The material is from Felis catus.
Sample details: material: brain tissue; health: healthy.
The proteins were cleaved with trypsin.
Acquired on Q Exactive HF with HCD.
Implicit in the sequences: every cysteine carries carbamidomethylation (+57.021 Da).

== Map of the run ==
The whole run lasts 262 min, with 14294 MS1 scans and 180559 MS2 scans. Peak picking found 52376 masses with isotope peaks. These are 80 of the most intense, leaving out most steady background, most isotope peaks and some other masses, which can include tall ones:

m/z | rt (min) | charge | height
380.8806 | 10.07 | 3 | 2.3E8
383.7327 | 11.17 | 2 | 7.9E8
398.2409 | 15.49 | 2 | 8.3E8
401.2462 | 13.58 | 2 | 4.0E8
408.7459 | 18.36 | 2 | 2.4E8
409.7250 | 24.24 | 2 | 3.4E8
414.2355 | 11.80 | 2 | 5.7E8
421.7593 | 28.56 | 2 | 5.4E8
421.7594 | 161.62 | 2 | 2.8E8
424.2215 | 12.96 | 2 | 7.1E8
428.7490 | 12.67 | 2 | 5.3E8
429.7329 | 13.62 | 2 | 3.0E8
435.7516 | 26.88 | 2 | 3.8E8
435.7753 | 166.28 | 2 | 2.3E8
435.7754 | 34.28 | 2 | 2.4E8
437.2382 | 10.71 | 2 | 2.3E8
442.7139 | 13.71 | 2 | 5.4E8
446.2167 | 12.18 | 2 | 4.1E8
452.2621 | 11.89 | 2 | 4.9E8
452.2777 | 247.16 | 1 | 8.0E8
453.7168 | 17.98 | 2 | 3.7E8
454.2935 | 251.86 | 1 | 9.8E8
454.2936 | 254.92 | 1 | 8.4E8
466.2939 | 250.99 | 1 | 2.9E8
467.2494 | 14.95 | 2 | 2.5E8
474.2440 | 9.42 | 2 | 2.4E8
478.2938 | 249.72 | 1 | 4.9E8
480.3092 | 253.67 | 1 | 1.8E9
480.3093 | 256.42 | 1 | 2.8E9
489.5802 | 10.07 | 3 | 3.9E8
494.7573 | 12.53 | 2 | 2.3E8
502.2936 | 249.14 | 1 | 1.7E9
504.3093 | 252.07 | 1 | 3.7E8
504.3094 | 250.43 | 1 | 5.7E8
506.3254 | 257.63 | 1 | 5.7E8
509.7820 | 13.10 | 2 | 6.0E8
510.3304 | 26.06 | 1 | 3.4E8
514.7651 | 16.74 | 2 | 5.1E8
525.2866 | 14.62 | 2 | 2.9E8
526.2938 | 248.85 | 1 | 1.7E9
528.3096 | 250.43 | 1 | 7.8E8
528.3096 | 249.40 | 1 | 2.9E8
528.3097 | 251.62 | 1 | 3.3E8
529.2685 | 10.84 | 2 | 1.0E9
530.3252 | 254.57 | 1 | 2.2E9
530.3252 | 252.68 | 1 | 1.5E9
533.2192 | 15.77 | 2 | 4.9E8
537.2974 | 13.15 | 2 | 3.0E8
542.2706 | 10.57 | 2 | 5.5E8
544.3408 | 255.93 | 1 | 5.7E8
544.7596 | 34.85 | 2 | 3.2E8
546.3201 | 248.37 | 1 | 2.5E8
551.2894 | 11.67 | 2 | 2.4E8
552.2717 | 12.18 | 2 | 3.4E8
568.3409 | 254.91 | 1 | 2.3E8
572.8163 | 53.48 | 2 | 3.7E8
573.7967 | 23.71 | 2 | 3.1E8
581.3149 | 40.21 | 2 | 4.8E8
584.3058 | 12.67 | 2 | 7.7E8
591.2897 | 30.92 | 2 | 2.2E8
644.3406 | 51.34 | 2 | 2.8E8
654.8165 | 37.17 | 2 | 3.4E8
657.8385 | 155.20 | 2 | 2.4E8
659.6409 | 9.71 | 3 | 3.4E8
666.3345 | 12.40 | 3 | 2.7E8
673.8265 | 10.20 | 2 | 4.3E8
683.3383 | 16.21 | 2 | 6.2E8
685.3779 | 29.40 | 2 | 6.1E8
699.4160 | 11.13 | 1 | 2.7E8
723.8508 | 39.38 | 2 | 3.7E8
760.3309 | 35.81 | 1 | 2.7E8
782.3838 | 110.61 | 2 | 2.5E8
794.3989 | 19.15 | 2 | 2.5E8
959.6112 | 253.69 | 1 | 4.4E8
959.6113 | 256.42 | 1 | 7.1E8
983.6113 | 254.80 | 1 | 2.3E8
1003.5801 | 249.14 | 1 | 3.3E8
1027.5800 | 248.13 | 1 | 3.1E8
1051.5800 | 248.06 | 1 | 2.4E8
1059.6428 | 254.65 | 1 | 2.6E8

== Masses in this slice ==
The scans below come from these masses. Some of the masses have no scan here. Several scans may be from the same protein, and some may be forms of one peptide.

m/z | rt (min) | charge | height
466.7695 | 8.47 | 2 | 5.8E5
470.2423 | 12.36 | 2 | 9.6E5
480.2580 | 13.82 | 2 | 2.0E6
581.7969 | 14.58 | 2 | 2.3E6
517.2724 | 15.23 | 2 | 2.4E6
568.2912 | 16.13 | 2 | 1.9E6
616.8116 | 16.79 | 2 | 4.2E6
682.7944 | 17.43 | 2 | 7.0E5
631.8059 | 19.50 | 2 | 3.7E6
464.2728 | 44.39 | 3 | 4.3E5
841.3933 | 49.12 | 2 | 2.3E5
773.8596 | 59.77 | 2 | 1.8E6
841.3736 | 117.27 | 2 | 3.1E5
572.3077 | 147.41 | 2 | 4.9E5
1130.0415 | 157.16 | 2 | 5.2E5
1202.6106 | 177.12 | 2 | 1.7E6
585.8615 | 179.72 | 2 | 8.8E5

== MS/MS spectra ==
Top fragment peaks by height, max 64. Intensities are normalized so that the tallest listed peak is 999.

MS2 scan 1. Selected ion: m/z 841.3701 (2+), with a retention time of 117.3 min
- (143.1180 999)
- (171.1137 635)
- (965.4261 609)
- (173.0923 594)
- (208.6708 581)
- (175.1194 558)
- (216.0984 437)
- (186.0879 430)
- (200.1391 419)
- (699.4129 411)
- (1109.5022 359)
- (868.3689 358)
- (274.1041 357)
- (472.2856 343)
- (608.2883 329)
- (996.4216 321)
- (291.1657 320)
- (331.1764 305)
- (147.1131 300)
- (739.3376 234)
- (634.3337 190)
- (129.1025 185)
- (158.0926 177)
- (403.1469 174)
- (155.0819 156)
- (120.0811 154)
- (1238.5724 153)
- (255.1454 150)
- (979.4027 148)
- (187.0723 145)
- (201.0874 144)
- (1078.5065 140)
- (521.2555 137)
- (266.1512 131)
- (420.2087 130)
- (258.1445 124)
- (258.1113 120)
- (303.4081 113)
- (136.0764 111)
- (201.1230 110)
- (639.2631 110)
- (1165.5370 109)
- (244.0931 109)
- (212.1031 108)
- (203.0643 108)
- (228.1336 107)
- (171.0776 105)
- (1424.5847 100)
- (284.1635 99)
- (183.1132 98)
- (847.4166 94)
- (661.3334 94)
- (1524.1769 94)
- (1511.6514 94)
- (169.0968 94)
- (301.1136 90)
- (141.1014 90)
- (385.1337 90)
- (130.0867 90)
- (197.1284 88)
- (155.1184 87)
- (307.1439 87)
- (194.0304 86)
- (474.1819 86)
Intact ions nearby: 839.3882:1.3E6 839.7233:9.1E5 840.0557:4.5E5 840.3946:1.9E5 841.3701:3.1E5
Assignments:
m/z 147.1131: y1
m/z 291.1657: y3
m/z 420.2087: y4
m/z 521.2555: y5
m/z 608.2883: y6
m/z 739.3376: y7
m/z 868.3689: y8
m/z 996.4216: y9
m/z 1109.5022: y10
m/z 1238.5724: y11
m/z 1511.6514: y14
m/z 171.1137: b2
m/z 258.1445: b3
m/z 129.1025: y1-H2O
m/z 130.0867: y1-NH3
m/z 979.4027: y9-NH3
m/z 143.1180: a2
m/z 274.1041: int SDA
m/z 403.1469: int SDAE
Assignment: AVSDAELQEMSTEGSK, probable, 90%

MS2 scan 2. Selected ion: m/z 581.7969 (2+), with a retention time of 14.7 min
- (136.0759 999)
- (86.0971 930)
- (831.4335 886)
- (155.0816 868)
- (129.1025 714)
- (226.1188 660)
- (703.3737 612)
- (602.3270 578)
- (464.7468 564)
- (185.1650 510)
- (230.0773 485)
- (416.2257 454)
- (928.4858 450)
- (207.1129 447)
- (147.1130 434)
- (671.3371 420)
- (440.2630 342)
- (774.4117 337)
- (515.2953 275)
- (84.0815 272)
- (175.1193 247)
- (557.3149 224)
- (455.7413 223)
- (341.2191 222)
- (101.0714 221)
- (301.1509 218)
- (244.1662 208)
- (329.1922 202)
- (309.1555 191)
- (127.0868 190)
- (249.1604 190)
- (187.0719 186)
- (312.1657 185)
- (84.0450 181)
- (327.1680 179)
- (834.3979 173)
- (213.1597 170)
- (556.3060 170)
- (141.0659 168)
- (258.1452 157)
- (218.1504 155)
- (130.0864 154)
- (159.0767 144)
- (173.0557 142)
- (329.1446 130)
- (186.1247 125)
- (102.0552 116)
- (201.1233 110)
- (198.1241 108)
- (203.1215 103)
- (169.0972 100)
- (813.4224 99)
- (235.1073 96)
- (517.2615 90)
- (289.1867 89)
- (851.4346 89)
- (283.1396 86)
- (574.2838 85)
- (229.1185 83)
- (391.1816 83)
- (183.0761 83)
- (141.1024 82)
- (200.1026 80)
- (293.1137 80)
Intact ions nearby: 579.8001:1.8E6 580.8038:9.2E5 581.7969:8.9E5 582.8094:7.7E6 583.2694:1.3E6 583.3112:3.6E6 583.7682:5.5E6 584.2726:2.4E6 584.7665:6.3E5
Assignments:
m/z 175.1193: y1
m/z 329.1922: y3
m/z 416.2257: y4
m/z 515.2953: y5
m/z 602.3270: y6
m/z 703.3737: y7
m/z 774.4117: y8
m/z 831.4335: y9
m/z 928.4858: y10
m/z 464.7468: y10²⁺
m/z 235.1073: b2
m/z 834.3979: b9
m/z 312.1657: y3-NH3
m/z 813.4224: y9-H2O
m/z 455.7413: y10-H2O²⁺
m/z 207.1129: a2
m/z 226.1188: int APG
m/z 327.1680: int PGAT
m/z 136.0759: immonium Y
Assignment: YAPGATSVSPGR, secure, 99%

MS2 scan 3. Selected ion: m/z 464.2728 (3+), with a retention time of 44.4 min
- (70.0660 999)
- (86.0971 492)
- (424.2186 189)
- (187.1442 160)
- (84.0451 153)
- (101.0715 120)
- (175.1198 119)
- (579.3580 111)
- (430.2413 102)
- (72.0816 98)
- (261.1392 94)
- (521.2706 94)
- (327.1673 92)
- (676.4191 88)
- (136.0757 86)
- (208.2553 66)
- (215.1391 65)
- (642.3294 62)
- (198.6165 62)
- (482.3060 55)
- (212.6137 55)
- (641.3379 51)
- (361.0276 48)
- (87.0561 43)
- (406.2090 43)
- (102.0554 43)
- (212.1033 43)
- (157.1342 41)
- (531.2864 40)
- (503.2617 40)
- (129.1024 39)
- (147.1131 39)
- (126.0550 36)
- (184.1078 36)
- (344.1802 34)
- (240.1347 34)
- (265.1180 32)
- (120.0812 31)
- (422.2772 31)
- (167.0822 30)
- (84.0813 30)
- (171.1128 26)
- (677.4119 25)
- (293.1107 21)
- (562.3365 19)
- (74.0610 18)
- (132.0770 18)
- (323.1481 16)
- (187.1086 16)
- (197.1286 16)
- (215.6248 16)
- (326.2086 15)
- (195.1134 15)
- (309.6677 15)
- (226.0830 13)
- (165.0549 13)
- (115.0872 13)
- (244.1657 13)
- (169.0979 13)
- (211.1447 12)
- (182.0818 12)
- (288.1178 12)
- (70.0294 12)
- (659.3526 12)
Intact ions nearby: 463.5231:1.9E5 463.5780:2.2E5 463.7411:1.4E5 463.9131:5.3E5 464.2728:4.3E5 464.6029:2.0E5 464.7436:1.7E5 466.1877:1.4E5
Assignments:
m/z 175.1198: y1
m/z 482.3060: y4
m/z 579.3580: y5
m/z 676.4191: y6
m/z 327.1673: b4
m/z 424.2186: b5
m/z 521.2706: b6
m/z 562.3365: y5-NH3
m/z 406.2090: b5-H2O
m/z 503.2617: b6-H2O
m/z 74.0610: a1
m/z 171.1128: a2
m/z 169.0979: int PA
m/z 195.1134: int PP
m/z 211.1447: int PL
m/z 70.0660: immonium P
m/z 86.0971: immonium L/I
Assignment: TPAGPPPPPPPPLR, secure, 99%

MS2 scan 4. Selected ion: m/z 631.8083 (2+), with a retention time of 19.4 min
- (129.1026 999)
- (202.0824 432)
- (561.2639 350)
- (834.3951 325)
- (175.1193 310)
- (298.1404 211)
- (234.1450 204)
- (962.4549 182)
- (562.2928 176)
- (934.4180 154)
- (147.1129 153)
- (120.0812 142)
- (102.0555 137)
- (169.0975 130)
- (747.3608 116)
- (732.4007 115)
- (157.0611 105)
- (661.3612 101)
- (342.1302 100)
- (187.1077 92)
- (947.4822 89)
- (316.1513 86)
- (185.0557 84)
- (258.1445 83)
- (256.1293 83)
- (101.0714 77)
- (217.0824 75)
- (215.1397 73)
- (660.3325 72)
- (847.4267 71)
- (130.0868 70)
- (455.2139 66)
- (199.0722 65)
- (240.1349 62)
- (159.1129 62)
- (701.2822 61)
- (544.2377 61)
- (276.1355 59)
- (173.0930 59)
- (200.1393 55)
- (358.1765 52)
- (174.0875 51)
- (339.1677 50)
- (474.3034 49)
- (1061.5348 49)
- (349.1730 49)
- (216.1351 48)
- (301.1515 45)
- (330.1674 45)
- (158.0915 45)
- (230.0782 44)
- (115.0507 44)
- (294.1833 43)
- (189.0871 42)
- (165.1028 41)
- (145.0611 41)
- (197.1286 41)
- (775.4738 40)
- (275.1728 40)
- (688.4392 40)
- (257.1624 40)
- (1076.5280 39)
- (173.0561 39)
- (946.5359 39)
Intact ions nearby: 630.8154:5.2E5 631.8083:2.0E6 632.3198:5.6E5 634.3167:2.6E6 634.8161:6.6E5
Assignments:
m/z 175.1193: y1
m/z 561.2639: y5
m/z 660.3325: y6
m/z 747.3608: y7
m/z 834.3951: y8
m/z 947.4822: y9
m/z 1076.5280: y10
m/z 187.1077: b2
m/z 316.1513: b3
m/z 158.0915: y1-NH3
m/z 544.2377: y5-NH3
m/z 169.0975: b2-H2O
m/z 298.1404: b3-H2O
m/z 159.1129: a2
m/z 330.1674: int SEI
m/z 102.0555: immonium E
Assignment: VSEISSVPSSDR, probable, 90%

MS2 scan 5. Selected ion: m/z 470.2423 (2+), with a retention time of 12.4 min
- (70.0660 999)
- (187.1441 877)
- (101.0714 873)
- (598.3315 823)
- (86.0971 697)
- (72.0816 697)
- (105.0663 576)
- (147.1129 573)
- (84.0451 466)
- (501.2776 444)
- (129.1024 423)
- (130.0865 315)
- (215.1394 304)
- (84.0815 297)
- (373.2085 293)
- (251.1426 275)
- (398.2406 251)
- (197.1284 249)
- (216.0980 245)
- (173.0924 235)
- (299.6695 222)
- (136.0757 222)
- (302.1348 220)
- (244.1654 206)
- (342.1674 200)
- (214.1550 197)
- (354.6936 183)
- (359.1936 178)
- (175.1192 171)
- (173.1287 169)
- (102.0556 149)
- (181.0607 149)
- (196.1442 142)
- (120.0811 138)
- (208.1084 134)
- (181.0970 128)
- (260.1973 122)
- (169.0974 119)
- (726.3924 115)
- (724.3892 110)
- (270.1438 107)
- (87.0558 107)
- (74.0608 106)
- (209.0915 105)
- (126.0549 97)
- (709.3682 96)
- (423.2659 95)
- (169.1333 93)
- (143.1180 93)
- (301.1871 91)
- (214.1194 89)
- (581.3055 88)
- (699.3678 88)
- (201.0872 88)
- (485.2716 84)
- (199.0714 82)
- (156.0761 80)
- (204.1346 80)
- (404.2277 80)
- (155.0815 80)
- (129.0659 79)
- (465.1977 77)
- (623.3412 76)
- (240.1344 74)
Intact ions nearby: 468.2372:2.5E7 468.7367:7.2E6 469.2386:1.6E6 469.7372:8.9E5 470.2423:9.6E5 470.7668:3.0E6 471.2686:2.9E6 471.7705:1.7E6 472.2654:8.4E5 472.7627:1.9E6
Assignments:
m/z 147.1129: y1
m/z 260.1973: y2
m/z 623.3412: y5
m/z 724.3892: y6
m/z 216.0980: b2
m/z 129.1024: y1-H2O
m/z 130.0865: y1-NH3
m/z 199.0714: b2-NH3
m/z 74.0608: immonium T
m/z 84.0451: immonium E-H2O
m/z 84.0815: immonium K-NH3
m/z 86.0971: immonium L/I
m/z 101.0714: immonium Q
m/z 102.0556: immonium E
m/z 136.0757: immonium Y
Assignment: SQTAEYIK, probable, 85%

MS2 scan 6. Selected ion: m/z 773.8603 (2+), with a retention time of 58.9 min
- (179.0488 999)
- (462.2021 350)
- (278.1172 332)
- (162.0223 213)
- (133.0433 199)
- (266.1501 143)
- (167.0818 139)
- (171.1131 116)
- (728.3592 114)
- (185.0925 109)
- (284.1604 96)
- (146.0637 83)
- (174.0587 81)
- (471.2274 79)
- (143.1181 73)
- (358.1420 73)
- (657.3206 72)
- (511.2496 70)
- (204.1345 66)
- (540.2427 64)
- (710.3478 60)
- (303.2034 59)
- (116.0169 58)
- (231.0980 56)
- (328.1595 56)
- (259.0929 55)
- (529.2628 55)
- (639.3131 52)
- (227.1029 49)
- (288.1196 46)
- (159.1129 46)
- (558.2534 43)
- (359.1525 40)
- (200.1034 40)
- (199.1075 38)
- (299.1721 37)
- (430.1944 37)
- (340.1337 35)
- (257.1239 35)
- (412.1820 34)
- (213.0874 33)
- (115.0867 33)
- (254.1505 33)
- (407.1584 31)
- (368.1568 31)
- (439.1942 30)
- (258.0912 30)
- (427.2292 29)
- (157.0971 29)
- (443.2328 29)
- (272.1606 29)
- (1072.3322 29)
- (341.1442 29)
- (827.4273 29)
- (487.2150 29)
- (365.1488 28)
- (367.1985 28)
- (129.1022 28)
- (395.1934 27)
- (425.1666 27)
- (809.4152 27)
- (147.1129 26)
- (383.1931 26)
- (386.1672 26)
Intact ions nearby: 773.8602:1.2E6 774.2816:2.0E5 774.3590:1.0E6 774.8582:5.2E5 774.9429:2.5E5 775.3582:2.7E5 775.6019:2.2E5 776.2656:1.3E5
Assignments:
m/z 179.0488: y1
m/z 278.1172: y2
m/z 365.1488: y3
m/z 462.2021: y4
m/z 171.1131: b2
m/z 272.1606: b3
m/z 529.2628: b6
m/z 657.3206: b7
m/z 728.3592: b8
m/z 827.4273: b9
m/z 254.1505: b3-H2O
m/z 383.1931: b4-H2O
m/z 511.2496: b6-H2O
m/z 639.3131: b7-H2O
m/z 710.3478: b8-H2O
m/z 809.4152: b9-H2O
m/z 143.1181: a2
m/z 157.0971: int PS-CO
m/z 167.0818: int PS-H2O
m/z 185.0925: int PS
m/z 199.1075: int EP-CO
m/z 200.1034: int AQ
m/z 213.0874: int TE-H2O
m/z 227.1029: int EP
m/z 231.0980: int TE
m/z 257.1239: int GAQ
m/z 259.0929: int EE
m/z 266.1501: int PSV-H2O
m/z 284.1604: int PSV
m/z 288.1196: int TEG
m/z 299.1721: int QAV
m/z 328.1595: int GAQA
m/z 386.1672: int EGAQ
m/z 133.0433: immonium C(cam)
Assignment: AVTEGAQAVEEPSVC, secure, 99%

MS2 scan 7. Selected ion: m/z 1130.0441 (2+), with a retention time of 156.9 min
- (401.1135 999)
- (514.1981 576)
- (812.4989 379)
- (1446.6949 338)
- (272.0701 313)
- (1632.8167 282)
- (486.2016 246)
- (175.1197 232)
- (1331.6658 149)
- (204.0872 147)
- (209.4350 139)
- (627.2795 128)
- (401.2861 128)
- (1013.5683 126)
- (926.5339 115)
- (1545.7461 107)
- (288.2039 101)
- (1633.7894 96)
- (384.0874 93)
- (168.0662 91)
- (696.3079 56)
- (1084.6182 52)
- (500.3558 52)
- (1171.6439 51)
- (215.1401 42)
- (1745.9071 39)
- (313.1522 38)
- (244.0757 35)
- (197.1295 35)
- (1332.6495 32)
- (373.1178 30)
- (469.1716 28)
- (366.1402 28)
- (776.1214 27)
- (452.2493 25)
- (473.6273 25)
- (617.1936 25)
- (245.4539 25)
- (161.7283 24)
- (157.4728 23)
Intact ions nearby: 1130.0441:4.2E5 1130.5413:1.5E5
Assignments:
m/z 175.1197: y1
m/z 288.2039: y2
m/z 401.2861: y3
m/z 500.3558: y4
m/z 812.4989: y7
m/z 926.5339: y8
m/z 1013.5683: y9
m/z 1084.6182: y10
m/z 1171.6439: y11
m/z 1331.6658: y12
m/z 1446.6949: y13
m/z 1545.7461: y14
m/z 1632.8167: y15
m/z 1745.9071: y16
m/z 272.0701: b2
m/z 401.1135: b3
m/z 514.1981: b4
m/z 627.2795: b5
m/z 384.0874: b3-NH3
m/z 696.3079: b6-H2O
m/z 244.0757: a2
m/z 373.1178: a3
m/z 486.2016: a4
m/z 313.1522: int PSQ
Assignment: CQ[Ammonia-loss]EILSVDCSASNPSQVLLR, favoured, 75%

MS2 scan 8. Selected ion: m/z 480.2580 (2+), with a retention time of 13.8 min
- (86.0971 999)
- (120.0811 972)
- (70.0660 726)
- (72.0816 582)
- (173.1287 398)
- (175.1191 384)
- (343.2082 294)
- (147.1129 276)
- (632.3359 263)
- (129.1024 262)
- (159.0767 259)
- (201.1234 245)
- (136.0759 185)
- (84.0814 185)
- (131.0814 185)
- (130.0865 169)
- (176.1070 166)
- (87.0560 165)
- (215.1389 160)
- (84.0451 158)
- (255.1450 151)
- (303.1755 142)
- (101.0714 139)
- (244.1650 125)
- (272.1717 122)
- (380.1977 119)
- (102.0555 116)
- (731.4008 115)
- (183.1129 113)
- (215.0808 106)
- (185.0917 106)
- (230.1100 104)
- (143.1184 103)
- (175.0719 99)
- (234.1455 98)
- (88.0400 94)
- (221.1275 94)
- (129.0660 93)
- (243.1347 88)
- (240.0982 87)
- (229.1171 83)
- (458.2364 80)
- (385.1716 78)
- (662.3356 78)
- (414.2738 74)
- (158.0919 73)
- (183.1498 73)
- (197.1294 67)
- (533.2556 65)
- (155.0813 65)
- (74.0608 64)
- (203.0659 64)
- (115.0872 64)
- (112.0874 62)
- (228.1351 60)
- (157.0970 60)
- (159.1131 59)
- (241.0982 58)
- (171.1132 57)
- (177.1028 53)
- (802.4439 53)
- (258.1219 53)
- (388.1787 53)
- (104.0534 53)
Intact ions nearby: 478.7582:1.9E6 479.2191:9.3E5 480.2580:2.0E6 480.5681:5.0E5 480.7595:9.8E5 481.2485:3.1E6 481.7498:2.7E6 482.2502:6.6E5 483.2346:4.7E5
Assignments:
m/z 147.1129: y1
m/z 662.3356: y6
m/z 380.1977: y7²⁺
m/z 201.1234: b2
m/z 129.1024: y1-H2O
m/z 130.0865: y1-NH3
m/z 183.1129: b2-H2O
m/z 173.1287: a2
m/z 385.1716: int PSAE
m/z 70.0660: immonium P
m/z 72.0816: immonium V
m/z 84.0451: immonium E-H2O
m/z 84.0814: immonium K-NH3
m/z 86.0971: immonium L/I
m/z 102.0555: immonium E
Assignment: SIPSAEVEK, probable, 85%

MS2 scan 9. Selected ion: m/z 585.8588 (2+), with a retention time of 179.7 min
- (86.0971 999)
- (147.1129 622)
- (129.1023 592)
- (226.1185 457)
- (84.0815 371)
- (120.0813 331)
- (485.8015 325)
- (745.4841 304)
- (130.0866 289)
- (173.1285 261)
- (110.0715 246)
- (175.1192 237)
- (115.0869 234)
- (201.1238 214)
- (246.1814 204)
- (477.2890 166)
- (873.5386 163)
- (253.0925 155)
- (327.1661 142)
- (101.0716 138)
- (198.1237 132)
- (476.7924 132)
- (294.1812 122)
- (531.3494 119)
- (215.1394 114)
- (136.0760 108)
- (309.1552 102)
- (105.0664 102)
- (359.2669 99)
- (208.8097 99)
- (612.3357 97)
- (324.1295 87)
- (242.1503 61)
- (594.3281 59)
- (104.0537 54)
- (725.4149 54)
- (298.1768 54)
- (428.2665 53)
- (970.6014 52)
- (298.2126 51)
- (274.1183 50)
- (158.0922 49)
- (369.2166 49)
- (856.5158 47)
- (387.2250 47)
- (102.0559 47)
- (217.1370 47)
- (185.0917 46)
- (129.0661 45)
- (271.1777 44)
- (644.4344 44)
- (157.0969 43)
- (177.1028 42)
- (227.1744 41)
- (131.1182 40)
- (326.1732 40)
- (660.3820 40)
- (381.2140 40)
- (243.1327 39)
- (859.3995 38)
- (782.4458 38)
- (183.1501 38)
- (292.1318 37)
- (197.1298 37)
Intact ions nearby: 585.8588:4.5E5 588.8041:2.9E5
Assignments:
m/z 147.1129: y1
m/z 246.1814: y2
m/z 359.2669: y3
m/z 531.3494: y5
m/z 644.4344: y6
m/z 745.4841: y7
m/z 873.5386: y8
m/z 970.6014: y9
m/z 485.8015: y9²⁺
m/z 201.1238: b2
m/z 298.1768: b3
m/z 129.1023: y1-H2O
m/z 130.0866: y1-NH3
m/z 856.5158: y8-NH3
m/z 428.2665: y8-H2O²⁺
m/z 476.7924: y9-H2O²⁺
m/z 477.2890: y9-NH3²⁺
m/z 173.1285: a2
m/z 157.0969: int SP-CO
m/z 185.0917: int SP
m/z 197.1298: int TL-H2O
m/z 198.1237: int PQ-CO
m/z 215.1394: int TL
m/z 226.1185: int PQ
m/z 309.1552: int PQT-H2O
m/z 327.1661: int PQT
m/z 387.2250: int TLTA
m/z 612.3357: int PQTLTA
m/z 84.0815: immonium K-NH3
m/z 86.0971: immonium L/I
m/z 101.0716: immonium Q
Assignment: LSPQTLTAIVK, secure, 99%

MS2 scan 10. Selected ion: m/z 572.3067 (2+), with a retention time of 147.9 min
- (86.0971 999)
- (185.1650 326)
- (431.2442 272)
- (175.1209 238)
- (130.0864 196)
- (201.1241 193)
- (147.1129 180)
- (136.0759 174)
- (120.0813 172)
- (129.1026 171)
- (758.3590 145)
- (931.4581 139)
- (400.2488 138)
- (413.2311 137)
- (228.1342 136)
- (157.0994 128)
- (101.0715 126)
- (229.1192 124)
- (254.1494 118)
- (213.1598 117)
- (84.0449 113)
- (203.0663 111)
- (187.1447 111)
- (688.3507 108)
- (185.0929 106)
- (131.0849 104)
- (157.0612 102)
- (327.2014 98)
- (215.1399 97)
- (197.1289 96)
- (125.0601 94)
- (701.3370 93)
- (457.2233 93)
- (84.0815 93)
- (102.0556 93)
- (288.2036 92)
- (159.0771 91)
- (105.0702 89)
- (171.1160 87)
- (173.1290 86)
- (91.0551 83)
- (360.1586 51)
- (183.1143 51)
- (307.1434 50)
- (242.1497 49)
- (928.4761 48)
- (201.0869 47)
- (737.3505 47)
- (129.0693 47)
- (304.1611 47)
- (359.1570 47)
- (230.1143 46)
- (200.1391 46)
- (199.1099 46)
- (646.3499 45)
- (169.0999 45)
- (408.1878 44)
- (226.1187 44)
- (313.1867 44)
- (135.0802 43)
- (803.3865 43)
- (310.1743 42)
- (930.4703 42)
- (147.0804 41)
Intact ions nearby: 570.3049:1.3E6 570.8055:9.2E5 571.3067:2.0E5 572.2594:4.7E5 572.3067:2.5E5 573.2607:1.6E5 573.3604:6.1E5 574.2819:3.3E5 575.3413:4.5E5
Assignments:
m/z 175.1209: y1
m/z 304.1611: y2
m/z 803.3865: y6
m/z 931.4581: y7
m/z 213.1598: b2
m/z 457.2233: y7-H2O²⁺
m/z 185.1650: a2
m/z 84.0449: immonium E-H2O
m/z 86.0971: immonium L/I
m/z 101.0715: immonium Q
m/z 102.0556: immonium E
Assignment: LVQQLEEER, favoured, 70%

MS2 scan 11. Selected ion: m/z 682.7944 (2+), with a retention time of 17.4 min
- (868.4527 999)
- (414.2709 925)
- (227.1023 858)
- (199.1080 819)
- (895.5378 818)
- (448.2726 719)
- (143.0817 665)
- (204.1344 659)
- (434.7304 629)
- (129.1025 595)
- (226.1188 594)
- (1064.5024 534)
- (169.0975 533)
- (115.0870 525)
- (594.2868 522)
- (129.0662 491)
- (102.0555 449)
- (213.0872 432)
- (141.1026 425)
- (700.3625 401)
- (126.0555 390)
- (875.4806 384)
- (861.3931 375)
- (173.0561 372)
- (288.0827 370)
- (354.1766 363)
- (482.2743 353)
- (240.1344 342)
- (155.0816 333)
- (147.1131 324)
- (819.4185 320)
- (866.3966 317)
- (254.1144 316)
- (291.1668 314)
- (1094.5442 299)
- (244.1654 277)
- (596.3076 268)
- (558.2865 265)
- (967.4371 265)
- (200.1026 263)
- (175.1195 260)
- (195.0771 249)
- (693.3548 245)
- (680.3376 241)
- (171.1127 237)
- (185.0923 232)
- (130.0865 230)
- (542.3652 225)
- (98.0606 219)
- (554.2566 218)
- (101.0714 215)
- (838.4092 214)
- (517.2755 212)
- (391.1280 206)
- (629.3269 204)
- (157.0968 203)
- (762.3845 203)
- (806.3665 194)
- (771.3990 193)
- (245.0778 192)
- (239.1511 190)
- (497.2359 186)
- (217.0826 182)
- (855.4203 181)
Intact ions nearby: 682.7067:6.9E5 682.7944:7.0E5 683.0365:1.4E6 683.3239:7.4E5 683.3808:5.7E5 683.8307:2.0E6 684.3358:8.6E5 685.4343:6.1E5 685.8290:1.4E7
Assignments:
m/z 147.1131: y1
m/z 204.1344: y2
m/z 291.1668: y3
m/z 819.4185: y9
m/z 173.0561: b2
m/z 288.0827: b3
m/z 129.1025: y1-H2O
m/z 130.0865: y1-NH3
m/z 102.0555: immonium E
Assignment: DGDEEGATADLSGK, probable, 90%
Another precursor seems to contribute: AAEPEPAAAAGDAPK (2+, m/z 683.32): b2 143.0817, y2 244.1654, y6 558.2865, y7 629.3269, y8 700.3625, y9 771.3990, y10 868.4527, y12 1094.5442

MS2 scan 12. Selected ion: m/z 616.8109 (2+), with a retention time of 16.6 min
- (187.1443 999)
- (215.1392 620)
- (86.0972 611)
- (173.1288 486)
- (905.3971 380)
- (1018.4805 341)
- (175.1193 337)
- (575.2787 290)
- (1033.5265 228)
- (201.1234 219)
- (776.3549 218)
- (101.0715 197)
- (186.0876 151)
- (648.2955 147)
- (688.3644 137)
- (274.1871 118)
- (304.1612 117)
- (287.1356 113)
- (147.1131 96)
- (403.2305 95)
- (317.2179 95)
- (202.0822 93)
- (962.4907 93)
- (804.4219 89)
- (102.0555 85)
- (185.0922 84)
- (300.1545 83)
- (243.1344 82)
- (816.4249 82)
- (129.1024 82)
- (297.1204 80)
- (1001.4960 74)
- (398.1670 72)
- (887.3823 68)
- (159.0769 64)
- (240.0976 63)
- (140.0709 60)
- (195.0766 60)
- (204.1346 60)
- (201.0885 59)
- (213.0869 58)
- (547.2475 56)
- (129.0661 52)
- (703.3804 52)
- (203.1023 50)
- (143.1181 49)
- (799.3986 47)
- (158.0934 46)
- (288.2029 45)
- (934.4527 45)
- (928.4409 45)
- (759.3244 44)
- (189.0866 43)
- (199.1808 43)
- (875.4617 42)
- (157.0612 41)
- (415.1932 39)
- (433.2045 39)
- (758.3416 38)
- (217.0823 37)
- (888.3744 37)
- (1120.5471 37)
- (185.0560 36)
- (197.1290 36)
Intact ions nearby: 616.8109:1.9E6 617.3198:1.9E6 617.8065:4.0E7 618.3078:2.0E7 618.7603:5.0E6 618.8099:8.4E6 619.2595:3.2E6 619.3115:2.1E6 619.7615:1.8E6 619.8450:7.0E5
Assignments:
m/z 175.1193: y1
m/z 304.1612: y2
m/z 433.2045: y3
m/z 547.2475: y4
m/z 648.2955: y5
m/z 776.3549: y6
m/z 905.3971: y7
m/z 1018.4805: y8
m/z 215.1392: b2
m/z 158.0934: y1-NH3
m/z 287.1356: y2-NH3
m/z 415.1932: y3-H2O
m/z 758.3416: y6-H2O
m/z 759.3244: y6-NH3
m/z 887.3823: y7-H2O
m/z 888.3744: y7-NH3
m/z 197.1290: b2-H2O
m/z 187.1443: a2
m/z 243.1344: int IE
m/z 86.0972: immonium L/I
m/z 101.0715: immonium Q
m/z 102.0555: immonium E
Assignment: TLIEQTNEER, secure, 99%
Another precursor seems to contribute: ETGQQIGDEVR (2+, m/z 616.30): y2 274.1871, y3 403.2305, y5 575.2787, y6 688.3644, y7 816.4249, y9 1001.4960

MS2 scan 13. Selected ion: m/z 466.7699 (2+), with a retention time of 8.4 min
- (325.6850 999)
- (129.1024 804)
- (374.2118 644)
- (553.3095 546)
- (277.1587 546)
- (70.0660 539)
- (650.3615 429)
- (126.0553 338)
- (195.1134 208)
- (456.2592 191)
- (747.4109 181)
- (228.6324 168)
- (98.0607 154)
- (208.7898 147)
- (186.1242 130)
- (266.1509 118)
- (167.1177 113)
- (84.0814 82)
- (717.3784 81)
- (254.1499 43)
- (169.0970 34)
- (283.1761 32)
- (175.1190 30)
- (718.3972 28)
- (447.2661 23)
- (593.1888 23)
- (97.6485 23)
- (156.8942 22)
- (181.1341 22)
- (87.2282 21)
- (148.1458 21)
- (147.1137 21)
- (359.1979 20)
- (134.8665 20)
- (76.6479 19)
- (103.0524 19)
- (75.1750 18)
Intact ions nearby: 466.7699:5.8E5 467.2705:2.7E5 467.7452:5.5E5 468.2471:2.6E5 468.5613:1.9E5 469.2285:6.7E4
Assignments:
m/z 175.1190: y1
m/z 456.2592: y4
m/z 228.6324: y4²⁺
m/z 553.3095: y5
m/z 277.1587: y5²⁺
m/z 650.3615: y6
m/z 325.6850: y6²⁺
m/z 747.4109: y7
m/z 374.2118: y7²⁺
m/z 186.1242: b2
m/z 283.1761: b3
m/z 169.0970: b2-NH3
m/z 266.1509: b3-NH3
m/z 167.1177: int PP-CO
m/z 195.1134: int PP
m/z 70.0660: immonium P
m/z 84.0814: immonium K-NH3
Assignment: GKPPPPPSR, secure, 99%

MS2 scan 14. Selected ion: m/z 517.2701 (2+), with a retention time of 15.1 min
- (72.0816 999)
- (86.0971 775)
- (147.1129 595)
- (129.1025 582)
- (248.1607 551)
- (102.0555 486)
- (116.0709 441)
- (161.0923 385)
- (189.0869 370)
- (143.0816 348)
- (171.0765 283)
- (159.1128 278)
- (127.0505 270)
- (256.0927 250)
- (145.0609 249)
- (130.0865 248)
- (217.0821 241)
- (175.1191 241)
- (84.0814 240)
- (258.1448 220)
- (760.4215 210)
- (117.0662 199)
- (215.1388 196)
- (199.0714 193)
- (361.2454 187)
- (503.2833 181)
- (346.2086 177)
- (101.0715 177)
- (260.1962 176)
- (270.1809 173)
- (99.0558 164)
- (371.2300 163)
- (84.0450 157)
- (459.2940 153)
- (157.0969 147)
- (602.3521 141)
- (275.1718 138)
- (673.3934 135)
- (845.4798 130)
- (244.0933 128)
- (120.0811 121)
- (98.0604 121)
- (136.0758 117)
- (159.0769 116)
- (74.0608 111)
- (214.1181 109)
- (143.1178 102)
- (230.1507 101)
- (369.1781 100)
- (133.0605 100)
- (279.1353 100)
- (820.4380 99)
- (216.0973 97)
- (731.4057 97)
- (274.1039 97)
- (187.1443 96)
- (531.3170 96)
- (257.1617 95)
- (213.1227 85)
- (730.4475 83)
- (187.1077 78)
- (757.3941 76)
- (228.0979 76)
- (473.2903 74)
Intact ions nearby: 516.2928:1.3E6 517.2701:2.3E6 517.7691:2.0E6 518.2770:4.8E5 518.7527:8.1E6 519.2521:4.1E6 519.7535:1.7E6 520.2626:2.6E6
Assignments:
m/z 147.1129: y1
m/z 260.1962: y2
m/z 503.2833: y4
m/z 602.3521: y5
m/z 673.3934: y6
m/z 760.4215: y7
m/z 145.0609: b2
m/z 274.1039: b3
m/z 129.1025: y1-H2O
m/z 130.0865: y1-NH3
m/z 371.2300: y3-H2O
m/z 127.0505: b2-H2O
m/z 256.0927: b3-H2O
m/z 117.0662: a2
m/z 258.1448: int SAV
m/z 72.0816: immonium V
m/z 84.0450: immonium E-H2O
m/z 84.0814: immonium K-NH3
m/z 86.0971: immonium L/I
m/z 102.0555: immonium E
Assignment: GSESAVNELK, probable, 90%
Another precursor seems to contribute: STDGTILAQK (2+, m/z 517.28): b2 189.0869, y2 275.1718, y3 346.2086, y4 459.2940, y7 730.4475, y8 845.4798

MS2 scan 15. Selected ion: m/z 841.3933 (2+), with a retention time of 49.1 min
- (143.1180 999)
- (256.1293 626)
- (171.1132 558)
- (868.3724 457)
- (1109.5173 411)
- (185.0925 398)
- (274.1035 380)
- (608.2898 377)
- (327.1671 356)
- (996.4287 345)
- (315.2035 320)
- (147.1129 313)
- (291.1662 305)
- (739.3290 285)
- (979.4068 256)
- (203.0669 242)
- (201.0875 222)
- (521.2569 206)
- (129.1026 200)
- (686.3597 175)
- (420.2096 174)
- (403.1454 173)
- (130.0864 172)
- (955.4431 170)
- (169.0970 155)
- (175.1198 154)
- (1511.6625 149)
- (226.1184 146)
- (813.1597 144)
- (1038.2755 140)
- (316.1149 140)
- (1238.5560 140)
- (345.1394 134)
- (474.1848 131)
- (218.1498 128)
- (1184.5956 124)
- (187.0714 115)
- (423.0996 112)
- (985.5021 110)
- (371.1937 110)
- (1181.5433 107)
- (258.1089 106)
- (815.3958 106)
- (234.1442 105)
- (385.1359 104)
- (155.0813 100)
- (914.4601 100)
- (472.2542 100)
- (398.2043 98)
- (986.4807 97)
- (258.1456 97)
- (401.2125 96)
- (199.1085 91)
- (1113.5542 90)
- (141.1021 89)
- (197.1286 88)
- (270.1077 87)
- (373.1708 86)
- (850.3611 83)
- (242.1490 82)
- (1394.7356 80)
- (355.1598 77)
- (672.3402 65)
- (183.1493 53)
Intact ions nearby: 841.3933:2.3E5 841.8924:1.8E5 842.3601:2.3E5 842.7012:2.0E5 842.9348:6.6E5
The same precursor as scan 1, but 68 min earlier. Recurring here: that scan's y5, y6, y7, y8, y9, y10, y11 and y14.
Assignments:
m/z 147.1129: y1
m/z 234.1442: y2
m/z 291.1662: y3
m/z 420.2096: y4
m/z 521.2569: y5
m/z 608.2898: y6
m/z 739.3290: y7
m/z 868.3724: y8
m/z 996.4287: y9
m/z 1109.5173: y10
m/z 1238.5560: y11
m/z 1511.6625: y14
m/z 171.1132: b2
m/z 258.1456: b3
m/z 373.1708: b4
m/z 129.1026: y1-H2O
m/z 130.0864: y1-NH3
m/z 850.3611: y8-H2O
m/z 979.4068: y9-NH3
m/z 355.1598: b4-H2O
m/z 143.1180: a2
m/z 187.0714: int DA
m/z 201.0875: int AE
m/z 203.0669: int SD
m/z 242.1490: int LQ
m/z 258.1089: int QE
m/z 274.1035: int SDA
m/z 316.1149: int DAE
m/z 371.1937: int ELQ
m/z 403.1454: int SDAE
Assignment: AVSDAELQEMSTEGSK, secure, 99%

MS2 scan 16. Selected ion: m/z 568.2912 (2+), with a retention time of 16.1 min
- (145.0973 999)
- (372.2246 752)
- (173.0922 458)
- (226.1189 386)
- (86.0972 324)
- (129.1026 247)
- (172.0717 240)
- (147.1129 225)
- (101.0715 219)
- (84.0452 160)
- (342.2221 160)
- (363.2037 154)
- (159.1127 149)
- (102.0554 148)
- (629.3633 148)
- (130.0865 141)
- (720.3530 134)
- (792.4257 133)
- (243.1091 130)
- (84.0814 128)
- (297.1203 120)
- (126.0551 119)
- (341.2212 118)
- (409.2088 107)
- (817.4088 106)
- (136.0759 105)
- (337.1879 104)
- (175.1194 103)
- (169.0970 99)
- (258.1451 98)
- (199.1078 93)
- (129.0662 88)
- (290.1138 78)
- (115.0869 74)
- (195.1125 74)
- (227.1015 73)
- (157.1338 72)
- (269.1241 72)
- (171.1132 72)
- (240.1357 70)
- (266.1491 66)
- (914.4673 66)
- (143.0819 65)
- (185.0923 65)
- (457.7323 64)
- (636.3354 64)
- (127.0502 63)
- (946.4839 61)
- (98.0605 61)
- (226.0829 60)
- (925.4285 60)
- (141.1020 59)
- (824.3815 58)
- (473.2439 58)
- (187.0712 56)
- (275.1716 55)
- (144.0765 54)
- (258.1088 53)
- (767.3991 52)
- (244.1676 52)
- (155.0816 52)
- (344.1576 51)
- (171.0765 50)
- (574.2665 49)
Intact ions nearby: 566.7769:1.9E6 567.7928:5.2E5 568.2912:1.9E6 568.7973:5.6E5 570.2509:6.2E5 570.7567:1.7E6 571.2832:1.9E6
Assignments:
m/z 147.1129: y1
m/z 824.3815: y7
m/z 925.4285: y8
m/z 129.1026: y1-H2O
m/z 130.0865: y1-NH3
m/z 258.1451: y2-H2O
m/z 473.2439: y4-H2O
m/z 84.0452: immonium E-H2O
m/z 84.0814: immonium K-NH3
m/z 86.0972: immonium L/I
m/z 102.0554: immonium E
Assignment: LPTTMTTNEK, probable, 90%

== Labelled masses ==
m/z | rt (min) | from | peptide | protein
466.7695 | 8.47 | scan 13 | GKPPPPPSR | WIPF2
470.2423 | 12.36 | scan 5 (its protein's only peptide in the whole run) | SQTAEYIK | OTUD6B (rests on one peptide)
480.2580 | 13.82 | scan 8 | SIPSAEVEK | SACS
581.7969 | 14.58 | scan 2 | YAPGATSVSPGR | SACS
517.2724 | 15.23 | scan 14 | GSESAVNELK | SHTN1
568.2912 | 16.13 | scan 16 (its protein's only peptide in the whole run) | LPTTMTTNEK | ABCG2 (rests on one peptide)
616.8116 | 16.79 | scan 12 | TLIEQTNEER | CLU
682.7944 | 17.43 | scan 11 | DGDEEGATADLSGK | SACS
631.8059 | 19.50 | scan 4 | VSEISSVPSSDR | SACS
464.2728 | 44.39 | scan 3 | TPAGPPPPPPPPLR | WIPF2
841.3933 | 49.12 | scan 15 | AVSDAELQEMSTEGSK | CLU
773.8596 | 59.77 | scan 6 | AVTEGAQAVEEPSVC | NDUFS1
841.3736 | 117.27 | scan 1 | AVSDAELQEMSTEGSK | CLU
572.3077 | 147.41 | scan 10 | LVQQLEEER (uncertain) | SHTN1, if the peptide is right
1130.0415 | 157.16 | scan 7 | CQ[Ammonia-loss]EILSVDCSASNPSQVLLR (uncertain) | CLU, if the peptide is right
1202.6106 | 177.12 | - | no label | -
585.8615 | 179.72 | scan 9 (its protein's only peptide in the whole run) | LSPQTLTAIVK | SRI (rests on one peptide)

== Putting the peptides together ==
- Scans 1, 12 and 15: 2 peptides of Clusterin (CLU, A0ABI7ZKA1). These scans cover residues 35-50 and 68-77 of its 458 residues. Scan 7 may belong here too.
- Scans 2, 4, 8 and 11: 4 peptides of Sacsin molecular chaperone (SACS, A0ABI7Y299). These scans cover residues 429-442, 2661-2672, 2717-2728 and 3442-3450 of its 4587 residues.
- Scans 3 and 13: 2 peptides of WH2 domain-containing protein (WIPF2, A0ABI7ZKU0). These scans cover residues 358-380 of its 441 residues.